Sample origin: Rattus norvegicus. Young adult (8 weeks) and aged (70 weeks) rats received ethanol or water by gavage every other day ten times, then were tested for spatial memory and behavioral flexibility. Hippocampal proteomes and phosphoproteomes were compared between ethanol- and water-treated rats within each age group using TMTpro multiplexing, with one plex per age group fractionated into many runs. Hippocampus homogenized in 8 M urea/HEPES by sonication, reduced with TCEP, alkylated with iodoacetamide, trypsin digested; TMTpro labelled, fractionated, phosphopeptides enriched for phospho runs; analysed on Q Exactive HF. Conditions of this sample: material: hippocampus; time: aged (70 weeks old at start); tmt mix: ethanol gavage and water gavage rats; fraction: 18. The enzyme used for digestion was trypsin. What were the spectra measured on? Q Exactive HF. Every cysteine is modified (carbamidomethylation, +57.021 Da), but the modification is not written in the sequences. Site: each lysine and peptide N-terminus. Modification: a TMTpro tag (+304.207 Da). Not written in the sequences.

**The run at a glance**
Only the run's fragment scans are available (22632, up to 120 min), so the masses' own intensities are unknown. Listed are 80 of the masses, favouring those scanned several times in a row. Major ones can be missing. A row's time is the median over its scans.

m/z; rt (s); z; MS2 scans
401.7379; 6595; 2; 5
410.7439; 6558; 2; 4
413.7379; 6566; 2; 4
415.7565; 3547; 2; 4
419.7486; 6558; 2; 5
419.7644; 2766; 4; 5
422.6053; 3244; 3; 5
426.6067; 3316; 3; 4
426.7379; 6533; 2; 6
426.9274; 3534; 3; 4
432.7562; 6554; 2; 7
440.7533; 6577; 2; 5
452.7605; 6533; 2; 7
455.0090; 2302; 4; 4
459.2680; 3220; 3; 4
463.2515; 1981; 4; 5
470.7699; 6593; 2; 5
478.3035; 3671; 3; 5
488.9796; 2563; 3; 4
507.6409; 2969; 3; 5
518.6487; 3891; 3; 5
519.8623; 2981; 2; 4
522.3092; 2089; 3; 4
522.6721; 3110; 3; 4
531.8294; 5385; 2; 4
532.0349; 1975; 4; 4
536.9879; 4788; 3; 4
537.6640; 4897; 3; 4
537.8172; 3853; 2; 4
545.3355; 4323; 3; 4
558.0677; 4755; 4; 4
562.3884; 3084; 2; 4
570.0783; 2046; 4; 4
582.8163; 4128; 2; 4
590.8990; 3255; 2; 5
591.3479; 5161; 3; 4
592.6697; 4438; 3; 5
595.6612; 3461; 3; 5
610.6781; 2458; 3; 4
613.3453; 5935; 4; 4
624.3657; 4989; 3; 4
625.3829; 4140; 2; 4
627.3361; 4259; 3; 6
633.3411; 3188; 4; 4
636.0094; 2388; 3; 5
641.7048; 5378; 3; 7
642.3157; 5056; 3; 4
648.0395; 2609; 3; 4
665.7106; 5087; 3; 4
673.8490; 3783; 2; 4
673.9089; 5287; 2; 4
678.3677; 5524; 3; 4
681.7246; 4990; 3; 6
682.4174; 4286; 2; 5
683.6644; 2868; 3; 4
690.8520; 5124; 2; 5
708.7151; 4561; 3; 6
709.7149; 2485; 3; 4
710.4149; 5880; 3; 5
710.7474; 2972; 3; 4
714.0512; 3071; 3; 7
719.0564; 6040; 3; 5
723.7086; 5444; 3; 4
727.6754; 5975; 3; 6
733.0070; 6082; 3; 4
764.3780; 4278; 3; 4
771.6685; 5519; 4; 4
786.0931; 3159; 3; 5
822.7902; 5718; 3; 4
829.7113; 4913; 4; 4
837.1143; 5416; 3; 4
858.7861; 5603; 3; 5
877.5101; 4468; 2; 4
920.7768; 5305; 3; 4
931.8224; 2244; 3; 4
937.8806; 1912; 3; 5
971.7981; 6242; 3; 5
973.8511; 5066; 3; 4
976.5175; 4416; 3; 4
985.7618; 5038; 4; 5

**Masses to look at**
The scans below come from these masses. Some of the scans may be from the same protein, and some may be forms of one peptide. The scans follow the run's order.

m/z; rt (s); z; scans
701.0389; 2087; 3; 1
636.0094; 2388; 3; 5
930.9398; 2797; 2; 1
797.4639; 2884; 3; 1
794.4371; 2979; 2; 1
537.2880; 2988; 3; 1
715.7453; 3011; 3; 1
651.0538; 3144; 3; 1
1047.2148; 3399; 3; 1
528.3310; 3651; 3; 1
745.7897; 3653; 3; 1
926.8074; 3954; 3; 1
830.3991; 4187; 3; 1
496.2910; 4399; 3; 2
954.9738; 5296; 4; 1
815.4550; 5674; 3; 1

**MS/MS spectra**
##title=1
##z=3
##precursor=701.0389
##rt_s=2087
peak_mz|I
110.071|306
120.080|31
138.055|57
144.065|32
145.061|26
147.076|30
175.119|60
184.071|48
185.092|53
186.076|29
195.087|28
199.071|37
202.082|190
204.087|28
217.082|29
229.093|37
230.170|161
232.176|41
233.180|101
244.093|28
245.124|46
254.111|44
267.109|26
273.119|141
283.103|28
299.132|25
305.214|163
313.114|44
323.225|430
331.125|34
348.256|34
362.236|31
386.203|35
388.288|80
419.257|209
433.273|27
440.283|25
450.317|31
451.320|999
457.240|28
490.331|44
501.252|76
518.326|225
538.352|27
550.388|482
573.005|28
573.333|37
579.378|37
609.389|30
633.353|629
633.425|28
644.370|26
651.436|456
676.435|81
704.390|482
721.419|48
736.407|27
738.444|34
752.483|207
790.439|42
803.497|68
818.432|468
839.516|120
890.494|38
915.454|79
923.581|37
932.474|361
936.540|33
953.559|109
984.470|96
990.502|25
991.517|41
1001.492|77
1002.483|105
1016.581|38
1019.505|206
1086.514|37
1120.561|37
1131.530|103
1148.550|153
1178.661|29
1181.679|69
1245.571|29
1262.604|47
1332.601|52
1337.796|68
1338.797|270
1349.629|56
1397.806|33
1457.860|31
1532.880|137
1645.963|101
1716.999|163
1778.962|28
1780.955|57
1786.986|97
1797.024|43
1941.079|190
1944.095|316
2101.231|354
Peptide candidates: {"NVDANNSENSTTVK": "99%"}
Fragment assignments: 184.071 -> internal-NS-H2O; 199.071 -> internal-SE-H2O; 202.082 -> internal-NS; 217.082 -> internal-SE; 229.093 -> internal-NN; 244.093 -> internal-EN; 305.214 -> cleaved tag; 313.114 -> internal-NSE-H2O; 331.125 -> internal-NSE; 419.257 -> b1; 451.320 -> y1; 490.331 -> a2; 518.326 -> b2; 550.388 -> y2; 633.353 -> b3; 633.425 -> y3-H2O; 651.436 -> y3; 704.390 -> b4; 752.483 -> y4; 790.439 -> a5; 818.432 -> b5; 839.516 -> y5; 915.454 -> b6-NH3; 932.474 -> b6; 936.540 -> y6-NH3; 953.559 -> y6; 991.517 -> a7; 1001.492 -> b7-H2O; 1002.483 -> b7-NH3; 1019.505 -> b7; 1120.561 -> a8; 1131.530 -> b8-NH3; 1148.550 -> b8; 1245.571 -> b9-NH3; 1332.601 -> b10-NH3; 1349.629 -> b10

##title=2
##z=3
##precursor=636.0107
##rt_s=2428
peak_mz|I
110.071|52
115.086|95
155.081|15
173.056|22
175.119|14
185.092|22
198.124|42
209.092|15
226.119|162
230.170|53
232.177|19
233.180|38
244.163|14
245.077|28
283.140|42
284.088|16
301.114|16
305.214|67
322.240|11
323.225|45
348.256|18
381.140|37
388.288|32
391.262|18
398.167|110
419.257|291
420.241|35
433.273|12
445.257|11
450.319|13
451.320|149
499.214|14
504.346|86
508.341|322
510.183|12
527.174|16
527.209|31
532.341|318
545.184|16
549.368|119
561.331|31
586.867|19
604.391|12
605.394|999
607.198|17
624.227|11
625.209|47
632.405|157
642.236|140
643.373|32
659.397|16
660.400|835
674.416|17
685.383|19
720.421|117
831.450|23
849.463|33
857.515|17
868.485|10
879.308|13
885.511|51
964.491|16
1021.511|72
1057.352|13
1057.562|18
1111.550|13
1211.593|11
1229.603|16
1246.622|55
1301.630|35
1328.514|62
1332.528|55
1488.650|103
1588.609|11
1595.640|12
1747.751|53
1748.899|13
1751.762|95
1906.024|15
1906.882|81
Peptide candidates: {"NLQPQGDEDPGK": "99%"}
Fragment assignments: 155.081 -> internal-PG; 173.056 -> internal-GD; 198.124 -> internal-QP-CO; 226.119 -> internal-QP; 245.077 -> internal-DE; 283.140 -> internal-PQG; 301.114 -> internal-QGD; 305.214 -> cleaved tag; 391.262 -> a1; 398.167 -> internal-PQGD; 419.257 -> b1; 451.320 -> y1; 504.346 -> a2; 508.341 -> y2; 527.209 -> internal-PQGDE; 532.341 -> b2; 605.394 -> y3; 632.405 -> a3; 642.236 -> internal-PQGDED; 643.373 -> b3-NH3; 660.400 -> b3; 720.421 -> y4; 831.450 -> y5-H2O; 849.463 -> y5; 857.515 -> a5; 868.485 -> b5-NH3; 885.511 -> b5; 964.491 -> y6; 1021.511 -> y7; 1057.562 -> b7; 1229.603 -> y9-NH3; 1246.622 -> y9; 1301.630 -> b9; 1906.024 -> prec

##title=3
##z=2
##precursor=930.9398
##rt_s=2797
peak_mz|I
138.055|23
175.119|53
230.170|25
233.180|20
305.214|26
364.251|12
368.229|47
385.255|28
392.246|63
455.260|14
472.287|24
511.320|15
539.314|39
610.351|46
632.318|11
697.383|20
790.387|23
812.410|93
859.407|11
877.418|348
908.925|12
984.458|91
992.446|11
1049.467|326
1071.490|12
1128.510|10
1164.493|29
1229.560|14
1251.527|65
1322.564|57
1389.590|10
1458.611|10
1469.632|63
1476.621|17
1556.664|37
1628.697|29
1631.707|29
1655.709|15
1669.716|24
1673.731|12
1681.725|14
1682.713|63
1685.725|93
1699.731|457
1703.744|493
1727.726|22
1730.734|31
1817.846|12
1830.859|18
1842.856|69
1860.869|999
Peptide candidates: {"SFASDGDSGTCSPLR": "99%"}
Fragment assignments: 175.119 -> y1; 305.214 -> cleaved tag; 364.251 -> a1; 368.229 -> y3-NH3; 385.255 -> y3; 392.246 -> b1; 455.260 -> y4-NH3; 472.287 -> y4; 511.320 -> a2; 539.314 -> b2; 610.351 -> b3; 632.318 -> y5; 697.383 -> b4; 790.387 -> y7; 812.410 -> b5; 859.407 -> y8-H2O; 877.418 -> y8; 984.458 -> b7; 992.446 -> y9; 1049.467 -> y10; 1071.490 -> b8; 1128.510 -> b9; 1164.493 -> y11; 1229.560 -> b10; 1251.527 -> y12; 1322.564 -> y13; 1389.590 -> b11; 1458.611 -> b12-H2O; 1469.632 -> y14; 1476.621 -> b12; 1860.869 -> prec

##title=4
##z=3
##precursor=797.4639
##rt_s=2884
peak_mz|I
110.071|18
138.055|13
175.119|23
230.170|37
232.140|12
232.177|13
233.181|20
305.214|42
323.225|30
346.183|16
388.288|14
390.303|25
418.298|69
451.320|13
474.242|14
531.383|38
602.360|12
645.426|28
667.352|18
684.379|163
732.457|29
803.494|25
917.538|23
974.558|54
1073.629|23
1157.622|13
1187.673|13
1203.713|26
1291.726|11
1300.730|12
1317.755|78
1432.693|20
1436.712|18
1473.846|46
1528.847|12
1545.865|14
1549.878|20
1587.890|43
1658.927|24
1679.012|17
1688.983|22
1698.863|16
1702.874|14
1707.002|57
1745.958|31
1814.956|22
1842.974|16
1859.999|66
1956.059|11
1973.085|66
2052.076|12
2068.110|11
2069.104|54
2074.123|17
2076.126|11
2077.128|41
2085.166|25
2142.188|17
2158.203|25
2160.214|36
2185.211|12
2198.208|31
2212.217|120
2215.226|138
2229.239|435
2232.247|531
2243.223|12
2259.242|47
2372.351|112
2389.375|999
Peptide candidates: {"LINSANGVNSKPLQNGR": "99%"}
Fragment assignments: 175.119 -> y1; 232.140 -> y2; 305.214 -> cleaved tag; 346.183 -> y3; 390.303 -> a1; 418.298 -> b1; 474.242 -> y4; 531.383 -> b2; 602.360 -> y8++; 645.426 -> b3; 667.352 -> y6-NH3; 684.379 -> y6; 732.457 -> b4; 803.494 -> b5; 917.538 -> b6; 974.558 -> b7; 1073.629 -> b8; 1187.673 -> b9; 1203.713 -> y8; 1300.730 -> y9-NH3; 1317.755 -> y9; 1473.846 -> y11; 1587.890 -> y12; 1658.927 -> y13; 1679.012 -> a11; 1688.983 -> b11-H2O; 1707.002 -> b11; 1745.958 -> y14; 1842.974 -> y15-NH3; 1859.999 -> y15; 1956.059 -> y16-NH3; 1973.085 -> y16

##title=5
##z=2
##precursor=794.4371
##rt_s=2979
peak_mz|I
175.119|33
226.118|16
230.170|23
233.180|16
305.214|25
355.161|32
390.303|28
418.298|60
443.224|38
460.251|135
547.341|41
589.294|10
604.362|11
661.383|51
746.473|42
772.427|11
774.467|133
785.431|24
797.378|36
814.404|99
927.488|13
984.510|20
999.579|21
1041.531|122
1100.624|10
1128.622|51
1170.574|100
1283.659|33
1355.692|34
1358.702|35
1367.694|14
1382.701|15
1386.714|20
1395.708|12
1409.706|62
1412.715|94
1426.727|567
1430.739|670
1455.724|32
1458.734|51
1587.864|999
Peptide candidates: {"LEGGLPQEPTSR": "99%"}
Fragment assignments: 175.119 -> y1; 305.214 -> cleaved tag; 355.161 -> internal-PQE; 390.303 -> a1; 418.298 -> b1; 443.224 -> y4-NH3; 460.251 -> y4; 547.341 -> b2; 589.294 -> y5; 604.362 -> b3; 661.383 -> b4; 746.473 -> a5; 774.467 -> b5; 785.431 -> prec-H2O++; 797.378 -> y7-NH3; 814.404 -> y7; 927.488 -> y8; 984.510 -> y9; 999.579 -> b7; 1041.531 -> y10; 1100.624 -> a8; 1128.622 -> b8; 1170.574 -> y11; 1587.864 -> prec

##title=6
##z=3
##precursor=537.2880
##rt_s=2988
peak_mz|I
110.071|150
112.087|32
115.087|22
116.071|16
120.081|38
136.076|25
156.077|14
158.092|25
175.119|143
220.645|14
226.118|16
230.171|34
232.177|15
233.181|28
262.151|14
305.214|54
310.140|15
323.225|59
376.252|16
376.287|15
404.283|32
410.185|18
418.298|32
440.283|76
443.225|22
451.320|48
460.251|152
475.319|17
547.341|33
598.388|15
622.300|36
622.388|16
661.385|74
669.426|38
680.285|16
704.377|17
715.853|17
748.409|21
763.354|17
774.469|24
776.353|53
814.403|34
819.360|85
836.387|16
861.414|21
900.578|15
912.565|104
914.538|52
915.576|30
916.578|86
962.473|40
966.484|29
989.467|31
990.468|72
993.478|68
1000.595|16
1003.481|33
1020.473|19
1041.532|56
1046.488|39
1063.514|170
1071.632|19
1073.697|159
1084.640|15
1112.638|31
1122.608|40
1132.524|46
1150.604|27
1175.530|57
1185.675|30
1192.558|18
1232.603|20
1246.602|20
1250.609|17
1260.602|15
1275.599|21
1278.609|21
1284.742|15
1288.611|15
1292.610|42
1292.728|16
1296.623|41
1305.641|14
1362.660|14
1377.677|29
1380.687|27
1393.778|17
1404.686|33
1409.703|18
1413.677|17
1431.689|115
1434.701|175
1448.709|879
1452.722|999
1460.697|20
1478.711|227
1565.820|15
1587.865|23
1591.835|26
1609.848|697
Peptide candidates: {"LEGGLPQEPTSR and a sodium ion in place of a proton (+21.982 Da), position not fixed by the fragments": "40%"}
Fragment assignments: 112.087 -> immonium R-NH3; 158.092 -> y1-NH3; 175.119 -> y1; 262.151 -> y2; 305.214 -> cleaved tag; 410.185 -> y7-NH3++; 418.298 -> b1; 443.225 -> y4-NH3; 460.251 -> y4; 547.341 -> b2; 661.385 -> b4; 774.469 -> b5; 819.360 -> y7-NH3; 836.387 -> y7; 989.467 -> y9-NH3; 1046.488 -> y10-NH3; 1063.514 -> y10; 1122.608 -> a8; 1150.604 -> b8; 1175.530 -> y11-NH3; 1192.558 -> y11; 1609.848 -> prec

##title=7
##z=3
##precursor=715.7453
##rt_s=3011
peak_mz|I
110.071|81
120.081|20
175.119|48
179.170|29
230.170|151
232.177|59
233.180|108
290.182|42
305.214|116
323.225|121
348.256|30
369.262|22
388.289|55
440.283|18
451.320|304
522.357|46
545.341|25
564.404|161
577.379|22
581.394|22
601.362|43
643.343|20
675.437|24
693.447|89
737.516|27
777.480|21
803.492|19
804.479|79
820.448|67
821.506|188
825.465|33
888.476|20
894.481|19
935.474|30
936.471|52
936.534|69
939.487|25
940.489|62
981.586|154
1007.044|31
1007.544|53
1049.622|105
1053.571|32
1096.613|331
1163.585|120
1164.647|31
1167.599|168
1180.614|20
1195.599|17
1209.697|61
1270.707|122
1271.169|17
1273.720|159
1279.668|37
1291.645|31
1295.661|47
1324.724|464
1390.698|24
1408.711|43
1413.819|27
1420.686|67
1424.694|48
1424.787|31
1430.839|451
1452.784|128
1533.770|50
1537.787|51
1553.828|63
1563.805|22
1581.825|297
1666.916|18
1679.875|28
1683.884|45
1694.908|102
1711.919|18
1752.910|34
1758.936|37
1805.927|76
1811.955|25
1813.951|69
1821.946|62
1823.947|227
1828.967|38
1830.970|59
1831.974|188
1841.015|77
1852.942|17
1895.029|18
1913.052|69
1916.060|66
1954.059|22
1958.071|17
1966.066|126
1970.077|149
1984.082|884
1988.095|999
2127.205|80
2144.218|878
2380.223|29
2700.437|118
Peptide candidates: {"KEDDLDQELK": "99%"}
Fragment assignments: 305.214 -> cleaved tag; 369.262 -> b1++; 451.320 -> y1; 564.404 -> y2; 675.437 -> y3-H2O; 693.447 -> y3; 737.516 -> b1; 803.492 -> y4-H2O; 804.479 -> y4-NH3; 821.506 -> y4; 936.534 -> y5; 981.586 -> b3; 1049.622 -> y6; 1096.613 -> b4; 1164.647 -> y7; 1209.697 -> b5; 1279.668 -> y8; 1324.724 -> b6; 1390.698 -> y9-H2O; 1408.711 -> y9; 1424.787 -> a7; 1452.784 -> b7; 1553.828 -> a8; 1563.805 -> b8-H2O; 1581.825 -> b8; 1666.916 -> a9; 1694.908 -> b9

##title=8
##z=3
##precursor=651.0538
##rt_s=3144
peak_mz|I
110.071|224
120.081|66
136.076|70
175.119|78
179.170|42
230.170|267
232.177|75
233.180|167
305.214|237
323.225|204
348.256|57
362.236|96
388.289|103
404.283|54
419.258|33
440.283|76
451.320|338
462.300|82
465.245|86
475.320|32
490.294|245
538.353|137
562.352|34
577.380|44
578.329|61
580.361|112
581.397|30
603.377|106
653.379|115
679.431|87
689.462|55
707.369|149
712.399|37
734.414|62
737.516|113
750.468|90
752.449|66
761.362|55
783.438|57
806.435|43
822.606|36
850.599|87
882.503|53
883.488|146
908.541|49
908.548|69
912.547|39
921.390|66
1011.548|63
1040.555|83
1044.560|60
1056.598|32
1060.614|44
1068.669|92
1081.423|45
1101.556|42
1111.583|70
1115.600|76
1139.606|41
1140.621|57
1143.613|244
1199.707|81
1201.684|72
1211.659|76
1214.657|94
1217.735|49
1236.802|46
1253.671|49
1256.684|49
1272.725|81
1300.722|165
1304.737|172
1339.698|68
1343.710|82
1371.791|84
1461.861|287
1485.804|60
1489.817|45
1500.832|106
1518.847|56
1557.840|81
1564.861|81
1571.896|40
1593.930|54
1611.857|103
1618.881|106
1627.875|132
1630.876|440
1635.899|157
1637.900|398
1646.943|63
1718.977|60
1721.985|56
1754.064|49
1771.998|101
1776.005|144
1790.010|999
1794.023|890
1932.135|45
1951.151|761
Peptide candidates: {"KIW[+31.9898]MVDSK": "40%"}
Fragment assignments: 305.214 -> cleaved tag; 451.320 -> y1; 538.353 -> y2; 653.379 -> y3; 737.516 -> b1; 752.449 -> y4; 822.606 -> a2; 850.599 -> b2; 883.488 -> y5; 1068.669 -> b3; 1101.556 -> y6; 1199.707 -> b4; 1500.832 -> b7; 1951.151 -> prec

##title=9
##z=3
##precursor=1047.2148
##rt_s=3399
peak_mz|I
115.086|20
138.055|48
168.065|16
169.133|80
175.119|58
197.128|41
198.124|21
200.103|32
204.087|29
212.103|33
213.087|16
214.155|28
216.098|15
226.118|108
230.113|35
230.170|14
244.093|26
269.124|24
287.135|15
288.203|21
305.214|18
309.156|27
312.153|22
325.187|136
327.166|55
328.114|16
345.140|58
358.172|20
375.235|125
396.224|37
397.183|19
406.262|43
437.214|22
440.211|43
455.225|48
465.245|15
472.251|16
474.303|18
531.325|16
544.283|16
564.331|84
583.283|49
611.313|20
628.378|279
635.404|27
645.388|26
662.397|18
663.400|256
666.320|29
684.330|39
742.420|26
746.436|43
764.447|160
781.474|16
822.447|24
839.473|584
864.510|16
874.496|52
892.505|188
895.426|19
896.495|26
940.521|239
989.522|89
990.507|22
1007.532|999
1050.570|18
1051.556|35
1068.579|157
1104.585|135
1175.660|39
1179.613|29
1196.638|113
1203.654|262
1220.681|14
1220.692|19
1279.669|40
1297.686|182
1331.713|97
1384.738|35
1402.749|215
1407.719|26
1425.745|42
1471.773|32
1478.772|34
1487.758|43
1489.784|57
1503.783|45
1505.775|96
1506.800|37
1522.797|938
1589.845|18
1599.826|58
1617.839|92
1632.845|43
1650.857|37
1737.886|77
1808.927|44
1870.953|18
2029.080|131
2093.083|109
Peptide candidates: {"TGTVTQDPVQASQPQTQQTPNPGVSLR": "99%"}
Fragment assignments: 169.133 -> internal-PV-CO; 175.119 -> y1; 197.128 -> internal-PV; 198.124 -> internal-QP-CO; 200.103 -> internal-QA; 212.103 -> internal-PN; 213.087 -> internal-DP; 216.098 -> internal-SQ; 226.118 -> internal-QP; 230.113 -> internal-TQ; 244.093 -> internal-QD; 269.124 -> internal-NPG; 287.135 -> internal-QAS; 288.203 -> y2; 305.214 -> cleaved tag; 309.156 -> internal-PNP; 312.153 -> internal-DPV; 325.187 -> internal-PVQ; 327.166 -> internal-PQT; 345.140 -> internal-TQD; 358.172 -> internal-QTQ; 375.235 -> y3; 396.224 -> internal-PVQA; 406.262 -> b1; 440.211 -> internal-QDPV; 455.225 -> internal-QPQT; 465.245 -> internal-PNPGV; 474.303 -> y4; 531.325 -> y5; 564.331 -> b3; 583.283 -> internal-PQTQQ; 611.313 -> internal-PVQASQ; 628.378 -> y6; 635.404 -> a4; 645.388 -> b4-H2O; 663.400 -> b4; 684.330 -> internal-PQTQQT; 742.420 -> y7; 746.436 -> b5-H2O; 764.447 -> b5; 822.447 -> y8-NH3; 839.473 -> y8; 864.510 -> a6; 874.496 -> b6-H2O; 892.505 -> b6; 940.521 -> y9; 989.522 -> b7-H2O; 990.507 -> b7-NH3; 1007.532 -> b7; 1050.570 -> y10-H2O; 1051.556 -> y10-NH3; 1068.579 -> y10; 1104.585 -> b8; 1175.660 -> a9; 1179.613 -> y11-NH3; 1196.638 -> y11; 1203.654 -> b9; 1279.669 -> y12-H2O; 1297.686 -> y12; 1331.713 -> b10; 1384.738 -> b11-H2O; 1402.749 -> b11; 1425.745 -> y13; 1471.773 -> b12-H2O; 1489.784 -> b12; 1505.775 -> y14-NH3; 1522.797 -> y14; 1589.845 -> a13; 1599.826 -> b13-H2O; 1617.839 -> b13; 1632.845 -> y15-H2O; 1650.857 -> y15; 1737.886 -> y16; 1808.927 -> y17

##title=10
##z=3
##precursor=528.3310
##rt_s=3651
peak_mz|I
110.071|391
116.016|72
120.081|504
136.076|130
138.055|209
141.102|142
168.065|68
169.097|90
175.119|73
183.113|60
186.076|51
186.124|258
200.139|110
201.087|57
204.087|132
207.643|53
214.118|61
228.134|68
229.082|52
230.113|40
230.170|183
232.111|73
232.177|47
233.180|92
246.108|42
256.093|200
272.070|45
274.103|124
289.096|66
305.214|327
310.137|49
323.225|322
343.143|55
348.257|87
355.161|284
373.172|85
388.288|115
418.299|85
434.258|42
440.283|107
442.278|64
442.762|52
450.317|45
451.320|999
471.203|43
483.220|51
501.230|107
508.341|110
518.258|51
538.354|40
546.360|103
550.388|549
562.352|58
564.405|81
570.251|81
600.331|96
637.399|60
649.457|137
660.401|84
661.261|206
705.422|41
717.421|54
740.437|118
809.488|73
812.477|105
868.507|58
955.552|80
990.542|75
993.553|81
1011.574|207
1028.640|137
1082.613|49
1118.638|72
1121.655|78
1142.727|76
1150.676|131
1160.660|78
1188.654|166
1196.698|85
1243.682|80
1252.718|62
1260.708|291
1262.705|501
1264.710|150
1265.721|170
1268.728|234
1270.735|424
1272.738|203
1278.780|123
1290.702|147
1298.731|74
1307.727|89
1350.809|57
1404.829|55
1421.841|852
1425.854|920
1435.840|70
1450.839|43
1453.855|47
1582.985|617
Peptide candidates: no peptide assigned

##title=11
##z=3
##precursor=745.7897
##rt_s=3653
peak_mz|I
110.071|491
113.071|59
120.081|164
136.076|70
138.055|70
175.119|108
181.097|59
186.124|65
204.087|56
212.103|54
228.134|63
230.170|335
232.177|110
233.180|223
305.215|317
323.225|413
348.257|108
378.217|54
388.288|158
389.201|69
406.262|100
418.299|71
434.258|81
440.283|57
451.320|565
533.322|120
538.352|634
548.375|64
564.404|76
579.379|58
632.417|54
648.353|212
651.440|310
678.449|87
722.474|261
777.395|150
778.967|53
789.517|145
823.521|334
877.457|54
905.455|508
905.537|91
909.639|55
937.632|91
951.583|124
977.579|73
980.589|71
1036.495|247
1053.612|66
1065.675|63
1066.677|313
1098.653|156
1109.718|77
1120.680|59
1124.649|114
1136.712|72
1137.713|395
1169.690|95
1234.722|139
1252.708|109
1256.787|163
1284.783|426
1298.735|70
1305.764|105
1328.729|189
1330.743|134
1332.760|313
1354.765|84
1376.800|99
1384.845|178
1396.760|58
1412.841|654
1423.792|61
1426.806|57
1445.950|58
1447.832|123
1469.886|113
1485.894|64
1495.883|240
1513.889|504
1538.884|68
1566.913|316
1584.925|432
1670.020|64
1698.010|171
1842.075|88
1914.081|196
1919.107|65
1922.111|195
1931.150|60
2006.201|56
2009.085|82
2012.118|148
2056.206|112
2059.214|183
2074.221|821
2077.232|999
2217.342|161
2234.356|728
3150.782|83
Peptide candidates: {"TKVEAFQTAISK": "99%"}
Fragment assignments: 120.081 -> immonium F; 305.215 -> cleaved tag; 406.262 -> b1; 451.320 -> y1; 538.352 -> y2; 651.440 -> y3; 722.474 -> y4; 823.521 -> y5; 909.639 -> a3; 937.632 -> b3; 951.583 -> y6; 1066.677 -> b4; 1098.653 -> y7; 1109.718 -> a5; 1120.680 -> b5-NH3; 1137.713 -> b5; 1169.690 -> y8; 1256.787 -> a6; 1284.783 -> b6; 1298.735 -> y9; 1384.845 -> a7; 1412.841 -> b7; 1485.894 -> a8; 1495.883 -> b8-H2O; 1513.889 -> b8; 1566.913 -> b9-H2O; 1584.925 -> b9; 1670.020 -> a10; 1698.010 -> b10

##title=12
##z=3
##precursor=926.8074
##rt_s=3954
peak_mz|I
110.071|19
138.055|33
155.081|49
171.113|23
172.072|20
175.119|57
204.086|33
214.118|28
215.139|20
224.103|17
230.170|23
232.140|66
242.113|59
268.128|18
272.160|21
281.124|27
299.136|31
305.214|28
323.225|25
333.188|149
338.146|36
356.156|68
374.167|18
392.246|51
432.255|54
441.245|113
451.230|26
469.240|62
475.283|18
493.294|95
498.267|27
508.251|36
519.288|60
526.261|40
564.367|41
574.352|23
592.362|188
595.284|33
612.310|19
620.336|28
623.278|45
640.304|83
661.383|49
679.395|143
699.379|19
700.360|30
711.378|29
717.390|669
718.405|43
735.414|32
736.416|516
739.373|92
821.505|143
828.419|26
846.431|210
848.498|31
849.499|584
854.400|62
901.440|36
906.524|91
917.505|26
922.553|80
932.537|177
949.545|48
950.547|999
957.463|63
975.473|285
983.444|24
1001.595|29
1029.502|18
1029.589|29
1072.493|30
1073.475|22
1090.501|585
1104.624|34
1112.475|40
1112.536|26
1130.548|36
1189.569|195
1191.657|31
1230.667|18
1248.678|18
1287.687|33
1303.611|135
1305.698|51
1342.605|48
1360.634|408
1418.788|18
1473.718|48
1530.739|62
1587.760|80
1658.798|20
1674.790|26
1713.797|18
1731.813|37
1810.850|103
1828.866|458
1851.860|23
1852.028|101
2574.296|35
Peptide candidates: {"STVSGLTPGSGGLGNVDEEPTSVTGR": "99%"}
Fragment assignments: 155.081 -> internal-PG; 171.113 -> internal-GL; 172.072 -> internal-GN; 175.119 -> y1; 214.118 -> internal-NV; 215.139 -> internal-LT; 224.103 -> internal-PGS-H2O; 232.140 -> y2; 242.113 -> internal-PGS; 272.160 -> internal-GLT; 299.136 -> internal-PGSG; 305.214 -> cleaved tag; 333.188 -> y3; 356.156 -> internal-PGSGG; 392.246 -> b1; 432.255 -> y4; 469.240 -> internal-PGSGGL; 475.283 -> b2-H2O; 493.294 -> b2; 519.288 -> y5; 564.367 -> a3; 574.352 -> b3-H2O; 592.362 -> b3; 595.284 -> y11++; 620.336 -> y6; 661.383 -> b4-H2O; 679.395 -> b4; 699.379 -> y7-H2O; 700.360 -> y7-NH3; 717.390 -> y7; 718.405 -> b5-H2O; 736.416 -> b5; 821.505 -> a6; 828.419 -> y8-H2O; 846.431 -> y8; 849.499 -> b6; 922.553 -> a7; 932.537 -> b7-H2O; 950.547 -> b7; 957.463 -> y9-H2O; 975.473 -> y9; 1029.589 -> b8-H2O; 1072.493 -> y10-H2O; 1073.475 -> y10-NH3; 1090.501 -> y10; 1104.624 -> b9; 1189.569 -> y11; 1191.657 -> b10; 1230.667 -> b11-H2O; 1248.678 -> b11; 1287.687 -> b12-H2O; 1303.611 -> y12; 1305.698 -> b12; 1360.634 -> y13; 1418.788 -> b13; 1473.718 -> y14; 1530.739 -> y15; 1587.760 -> y16; 1674.790 -> y17; 1713.797 -> y18-H2O; 1731.813 -> y18; 1810.850 -> y19-H2O; 1828.866 -> y19

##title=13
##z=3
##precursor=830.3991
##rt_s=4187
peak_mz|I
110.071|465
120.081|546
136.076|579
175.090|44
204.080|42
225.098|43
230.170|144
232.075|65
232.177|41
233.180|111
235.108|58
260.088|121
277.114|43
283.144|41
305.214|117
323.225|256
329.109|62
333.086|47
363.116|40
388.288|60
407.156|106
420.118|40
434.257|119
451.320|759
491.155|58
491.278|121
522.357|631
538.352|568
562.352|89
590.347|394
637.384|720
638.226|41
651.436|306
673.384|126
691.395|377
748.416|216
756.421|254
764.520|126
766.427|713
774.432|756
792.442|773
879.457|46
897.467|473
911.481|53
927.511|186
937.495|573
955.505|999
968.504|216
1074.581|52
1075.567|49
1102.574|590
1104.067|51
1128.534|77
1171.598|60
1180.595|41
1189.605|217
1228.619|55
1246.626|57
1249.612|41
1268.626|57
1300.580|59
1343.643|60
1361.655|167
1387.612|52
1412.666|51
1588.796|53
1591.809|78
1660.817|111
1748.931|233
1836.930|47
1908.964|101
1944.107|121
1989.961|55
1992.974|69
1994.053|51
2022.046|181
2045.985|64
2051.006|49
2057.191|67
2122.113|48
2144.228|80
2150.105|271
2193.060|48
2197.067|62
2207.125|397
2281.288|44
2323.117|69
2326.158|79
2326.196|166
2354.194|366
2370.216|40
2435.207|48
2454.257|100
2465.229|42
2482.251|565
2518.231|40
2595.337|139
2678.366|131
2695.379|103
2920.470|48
Peptide candidates: {"EGVTTYFSGDCAMEDAK": "99%"}
Fragment assignments: 120.081 -> immonium F; 136.076 -> immonium Y; 204.080 -> internal-CA-CO; 232.075 -> internal-CA; 235.108 -> internal-FS; 260.088 -> internal-SGD; 305.214 -> cleaved tag; 333.086 -> internal-GDC; 363.116 -> internal-CAM; 407.156 -> internal-FSGD; 420.118 -> internal-SGDC; 434.257 -> b1; 451.320 -> y1; 491.278 -> b2; 522.357 -> y2; 562.352 -> a3; 590.347 -> b3; 637.384 -> y3; 673.384 -> b4-H2O; 691.395 -> b4; 748.416 -> y4-H2O; 766.427 -> y4; 774.432 -> b5-H2O; 792.442 -> b5; 879.457 -> y5-H2O; 897.467 -> y5; 927.511 -> a6; 937.495 -> b6-H2O; 955.505 -> b6; 968.504 -> y6; 1074.581 -> a7; 1102.574 -> b7; 1128.534 -> y7; 1171.598 -> b8-H2O; 1189.605 -> b8; 1228.619 -> b9-H2O; 1246.626 -> b9; 1300.580 -> y9; 1343.643 -> b10-H2O; 1361.655 -> b10; 1387.612 -> y10

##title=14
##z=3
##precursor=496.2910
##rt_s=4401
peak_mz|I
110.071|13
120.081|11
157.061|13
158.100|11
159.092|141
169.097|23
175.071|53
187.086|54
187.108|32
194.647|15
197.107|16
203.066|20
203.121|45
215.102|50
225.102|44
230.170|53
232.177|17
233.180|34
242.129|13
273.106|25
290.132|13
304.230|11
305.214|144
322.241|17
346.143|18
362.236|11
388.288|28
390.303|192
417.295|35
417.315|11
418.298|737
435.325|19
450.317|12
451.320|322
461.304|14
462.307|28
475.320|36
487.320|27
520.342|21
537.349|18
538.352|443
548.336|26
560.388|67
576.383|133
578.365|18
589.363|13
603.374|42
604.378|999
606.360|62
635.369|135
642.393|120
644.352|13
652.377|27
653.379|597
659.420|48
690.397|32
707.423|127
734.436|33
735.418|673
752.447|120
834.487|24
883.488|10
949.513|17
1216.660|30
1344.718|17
Peptide candidates: {"IWMVDSK": "99%"}
Fragment assignments: 159.092 -> immonium W; 175.071 -> internal-DS-CO; 187.108 -> internal-VD-CO; 203.066 -> internal-DS; 215.102 -> internal-VD; 305.214 -> cleaved tag; 346.143 -> internal-MVD; 390.303 -> a1; 418.298 -> b1; 451.320 -> y1; 520.342 -> y2-H2O; 538.352 -> y2; 576.383 -> a2; 604.378 -> b2; 635.369 -> y3-H2O; 653.379 -> y3; 707.423 -> a3; 734.436 -> y4-H2O; 735.418 -> b3; 752.447 -> y4; 834.487 -> b4; 883.488 -> y5; 949.513 -> b5

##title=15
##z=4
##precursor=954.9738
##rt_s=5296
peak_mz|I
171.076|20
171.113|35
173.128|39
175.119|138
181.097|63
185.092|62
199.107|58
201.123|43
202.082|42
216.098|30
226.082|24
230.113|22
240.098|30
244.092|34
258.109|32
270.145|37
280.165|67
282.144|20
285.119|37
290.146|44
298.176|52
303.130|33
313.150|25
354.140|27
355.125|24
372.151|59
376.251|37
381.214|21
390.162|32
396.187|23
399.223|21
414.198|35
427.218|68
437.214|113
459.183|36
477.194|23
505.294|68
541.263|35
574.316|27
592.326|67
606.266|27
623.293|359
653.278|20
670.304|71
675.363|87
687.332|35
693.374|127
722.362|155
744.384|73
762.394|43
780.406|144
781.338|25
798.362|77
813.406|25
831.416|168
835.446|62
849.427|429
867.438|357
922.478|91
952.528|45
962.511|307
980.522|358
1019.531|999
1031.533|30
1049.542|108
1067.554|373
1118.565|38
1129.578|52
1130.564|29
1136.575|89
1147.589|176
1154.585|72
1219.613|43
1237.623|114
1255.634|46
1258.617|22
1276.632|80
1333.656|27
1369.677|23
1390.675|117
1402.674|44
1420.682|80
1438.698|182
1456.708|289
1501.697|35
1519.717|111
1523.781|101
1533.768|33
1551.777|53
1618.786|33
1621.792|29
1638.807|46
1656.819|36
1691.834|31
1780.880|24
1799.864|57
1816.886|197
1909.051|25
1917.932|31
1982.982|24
Peptide candidates: {"AESTSSISSTNSLSAATTPTVENEQPSLVWFDR": "99%"}
Fragment assignments: 171.113 -> internal-TP-CO; 173.128 -> internal-SI-CO; 175.119 -> y1; 181.097 -> internal-TP-H2O; 185.092 -> internal-PS; 199.107 -> internal-TP; 201.123 -> internal-SI; 202.082 -> internal-NS; 216.098 -> internal-TN; 226.082 -> internal-EN-H2O; 230.113 -> internal-SAA; 240.098 -> internal-EQ-H2O; 244.092 -> internal-EN; 258.109 -> internal-EQ; 280.165 -> internal-PTV-H2O; 285.119 -> internal-STN-H2O; 290.146 -> y2; 298.176 -> internal-PTV; 303.130 -> internal-STN; 313.150 -> internal-QPS; 354.140 -> internal-NEQ-H2O; 372.151 -> internal-NEQ; 376.251 -> b1; 390.162 -> internal-SSTN; 399.223 -> internal-TPTV; 427.218 -> internal-PTVE; 437.214 -> y3; 505.294 -> b2; 541.263 -> internal-PTVEN; 574.316 -> b3-H2O; 592.326 -> b3; 606.266 -> y4-NH3; 623.293 -> y4; 670.304 -> internal-PTVENE; 675.363 -> b4-H2O; 687.332 -> y11-NH3++; 693.374 -> b4; 722.362 -> y5; 762.394 -> b5-H2O; 780.406 -> b5; 835.446 -> y6; 849.427 -> b6-H2O; 867.438 -> b6; 922.478 -> y7; 952.528 -> a7; 962.511 -> b7-H2O; 980.522 -> b7; 1019.531 -> y8; 1049.542 -> b8-H2O; 1067.554 -> b8; 1129.578 -> y9-H2O; 1130.564 -> y9-NH3; 1136.575 -> b9-H2O; 1147.589 -> y9; 1154.585 -> b9; 1237.623 -> b10-H2O; 1255.634 -> b10; 1258.617 -> y10-H2O; 1276.632 -> y10; 1369.677 -> b11; 1390.675 -> y11; 1438.698 -> b12-H2O; 1456.708 -> b12; 1501.697 -> y12-H2O; 1519.717 -> y12; 1551.777 -> b13-H2O; 1618.786 -> y13; 1638.807 -> b14-H2O; 1656.819 -> b14; 1780.880 -> b16-H2O; 1799.864 -> y15-NH3; 1816.886 -> y15; 1917.932 -> y16; 1982.982 -> b18-H2O

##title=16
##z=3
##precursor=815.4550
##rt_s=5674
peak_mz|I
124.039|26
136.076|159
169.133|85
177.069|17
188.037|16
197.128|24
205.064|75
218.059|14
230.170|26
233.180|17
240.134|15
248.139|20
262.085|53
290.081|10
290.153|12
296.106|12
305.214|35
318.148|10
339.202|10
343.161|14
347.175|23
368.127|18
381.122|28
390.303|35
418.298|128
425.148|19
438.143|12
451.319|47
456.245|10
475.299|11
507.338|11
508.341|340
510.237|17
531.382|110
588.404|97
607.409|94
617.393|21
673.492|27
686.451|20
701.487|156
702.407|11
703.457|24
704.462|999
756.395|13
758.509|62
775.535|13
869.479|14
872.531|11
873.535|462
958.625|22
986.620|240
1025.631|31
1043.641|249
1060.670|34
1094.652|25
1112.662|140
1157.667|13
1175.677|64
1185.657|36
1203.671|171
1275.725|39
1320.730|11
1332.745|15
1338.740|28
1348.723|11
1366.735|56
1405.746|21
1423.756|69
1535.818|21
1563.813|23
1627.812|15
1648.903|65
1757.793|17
Peptide candidates: {"ILGLGDLGCYGM[+15.9949]GIPVGK": "99%"}
Fragment assignments: 136.076 -> immonium Y; 169.133 -> internal-PV-CO; 177.069 -> internal-GM[+15.9949]-CO; 197.128 -> internal-PV; 205.064 -> internal-GM[+15.9949]; 218.059 -> internal-GC; 262.085 -> internal-GM[+15.9949]G; 305.214 -> cleaved tag; 318.148 -> internal-M[+15.9949]GI; 343.161 -> internal-GLGD; 368.127 -> internal-YGM[+15.9949]; 381.122 -> internal-GCY; 390.303 -> a1; 418.298 -> b1; 425.148 -> internal-YGM[+15.9949]G; 438.143 -> internal-GCYG; 451.319 -> y1; 508.341 -> y2; 531.382 -> b2; 588.404 -> b3; 607.409 -> y3; 673.492 -> a4; 686.451 -> y4-H2O; 701.487 -> b4; 704.462 -> y4; 758.509 -> b5; 873.535 -> b6; 958.625 -> a7; 986.620 -> b7; 1025.631 -> b8-H2O; 1043.641 -> b8; 1175.677 -> a9; 1185.657 -> b9-H2O; 1203.671 -> b9; 1338.740 -> a10; 1348.723 -> b10-H2O; 1366.735 -> b10; 1405.746 -> b11-H2O; 1423.756 -> b11; 1563.813 -> b13-CH4SO; 1627.812 -> b13

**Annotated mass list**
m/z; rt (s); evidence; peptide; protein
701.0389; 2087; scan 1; NVDANNSENSTTVK; Bltp1
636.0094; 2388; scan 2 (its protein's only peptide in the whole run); NLQPQGDEDPGK; Tbc1d9b (rests on one peptide)
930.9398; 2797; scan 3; SFASDGDSGTCSPLR; Add1
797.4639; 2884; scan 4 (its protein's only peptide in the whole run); LINSANGVNSKPLQNGR; Slc24a4 (rests on one peptide)
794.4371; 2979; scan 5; LEGGLPQEPTSR; Add1
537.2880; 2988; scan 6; LEGGLPQEPTSR, carrying a sodium ion in place of a proton (+21.982 Da) at an undetermined site (only a guess); Add1, if the peptide is right
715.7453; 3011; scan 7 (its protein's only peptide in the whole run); KEDDLDQELK; Ccdc181 (rests on one peptide)
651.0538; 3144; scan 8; KIW[+31.9898]MVDSK (only a guess); Me3, if the peptide is right
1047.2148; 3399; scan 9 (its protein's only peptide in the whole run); TGTVTQDPVQASQPQTQQTPNPGVSLR; Katnb1 (rests on one peptide)
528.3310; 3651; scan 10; unassigned; -
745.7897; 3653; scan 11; TKVEAFQTAISK; Psme2
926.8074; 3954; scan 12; STVSGLTPGSGGLGNVDEEPTSVTGR; Bltp1
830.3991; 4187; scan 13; EGVTTYFSGDCAMEDAK; Dpp3
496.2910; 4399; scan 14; IWMVDSK; Me3
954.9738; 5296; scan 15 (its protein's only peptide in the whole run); AESTSSISSTNSLSAATTPTVENEQPSLVWFDR; Sgip1 (rests on one peptide)
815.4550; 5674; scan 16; ILGLGDLGCYGM[+15.9949]GIPVGK; Me3

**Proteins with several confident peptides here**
- Scans 1 and 12: 2 peptides of Bridge-like lipid transfer protein family member 1 (Bltp1, F1LVK0). These scans cover residues 4208-4233 and 4812-4825 of its 5042 residues.
- Scans 3 and 5: 2 peptides of Alpha-adducin (Add1, Q63028). These scans cover residues 420-434 and 618-629 of its 735 residues. Scan 6 may belong here too.
- Scans 14 and 16: 2 peptides of Malic enzyme (Me3, A0A0G2K4C6). These scans cover residues 245-262 and 420-426 of its 658 residues. Scan 8 may belong here too.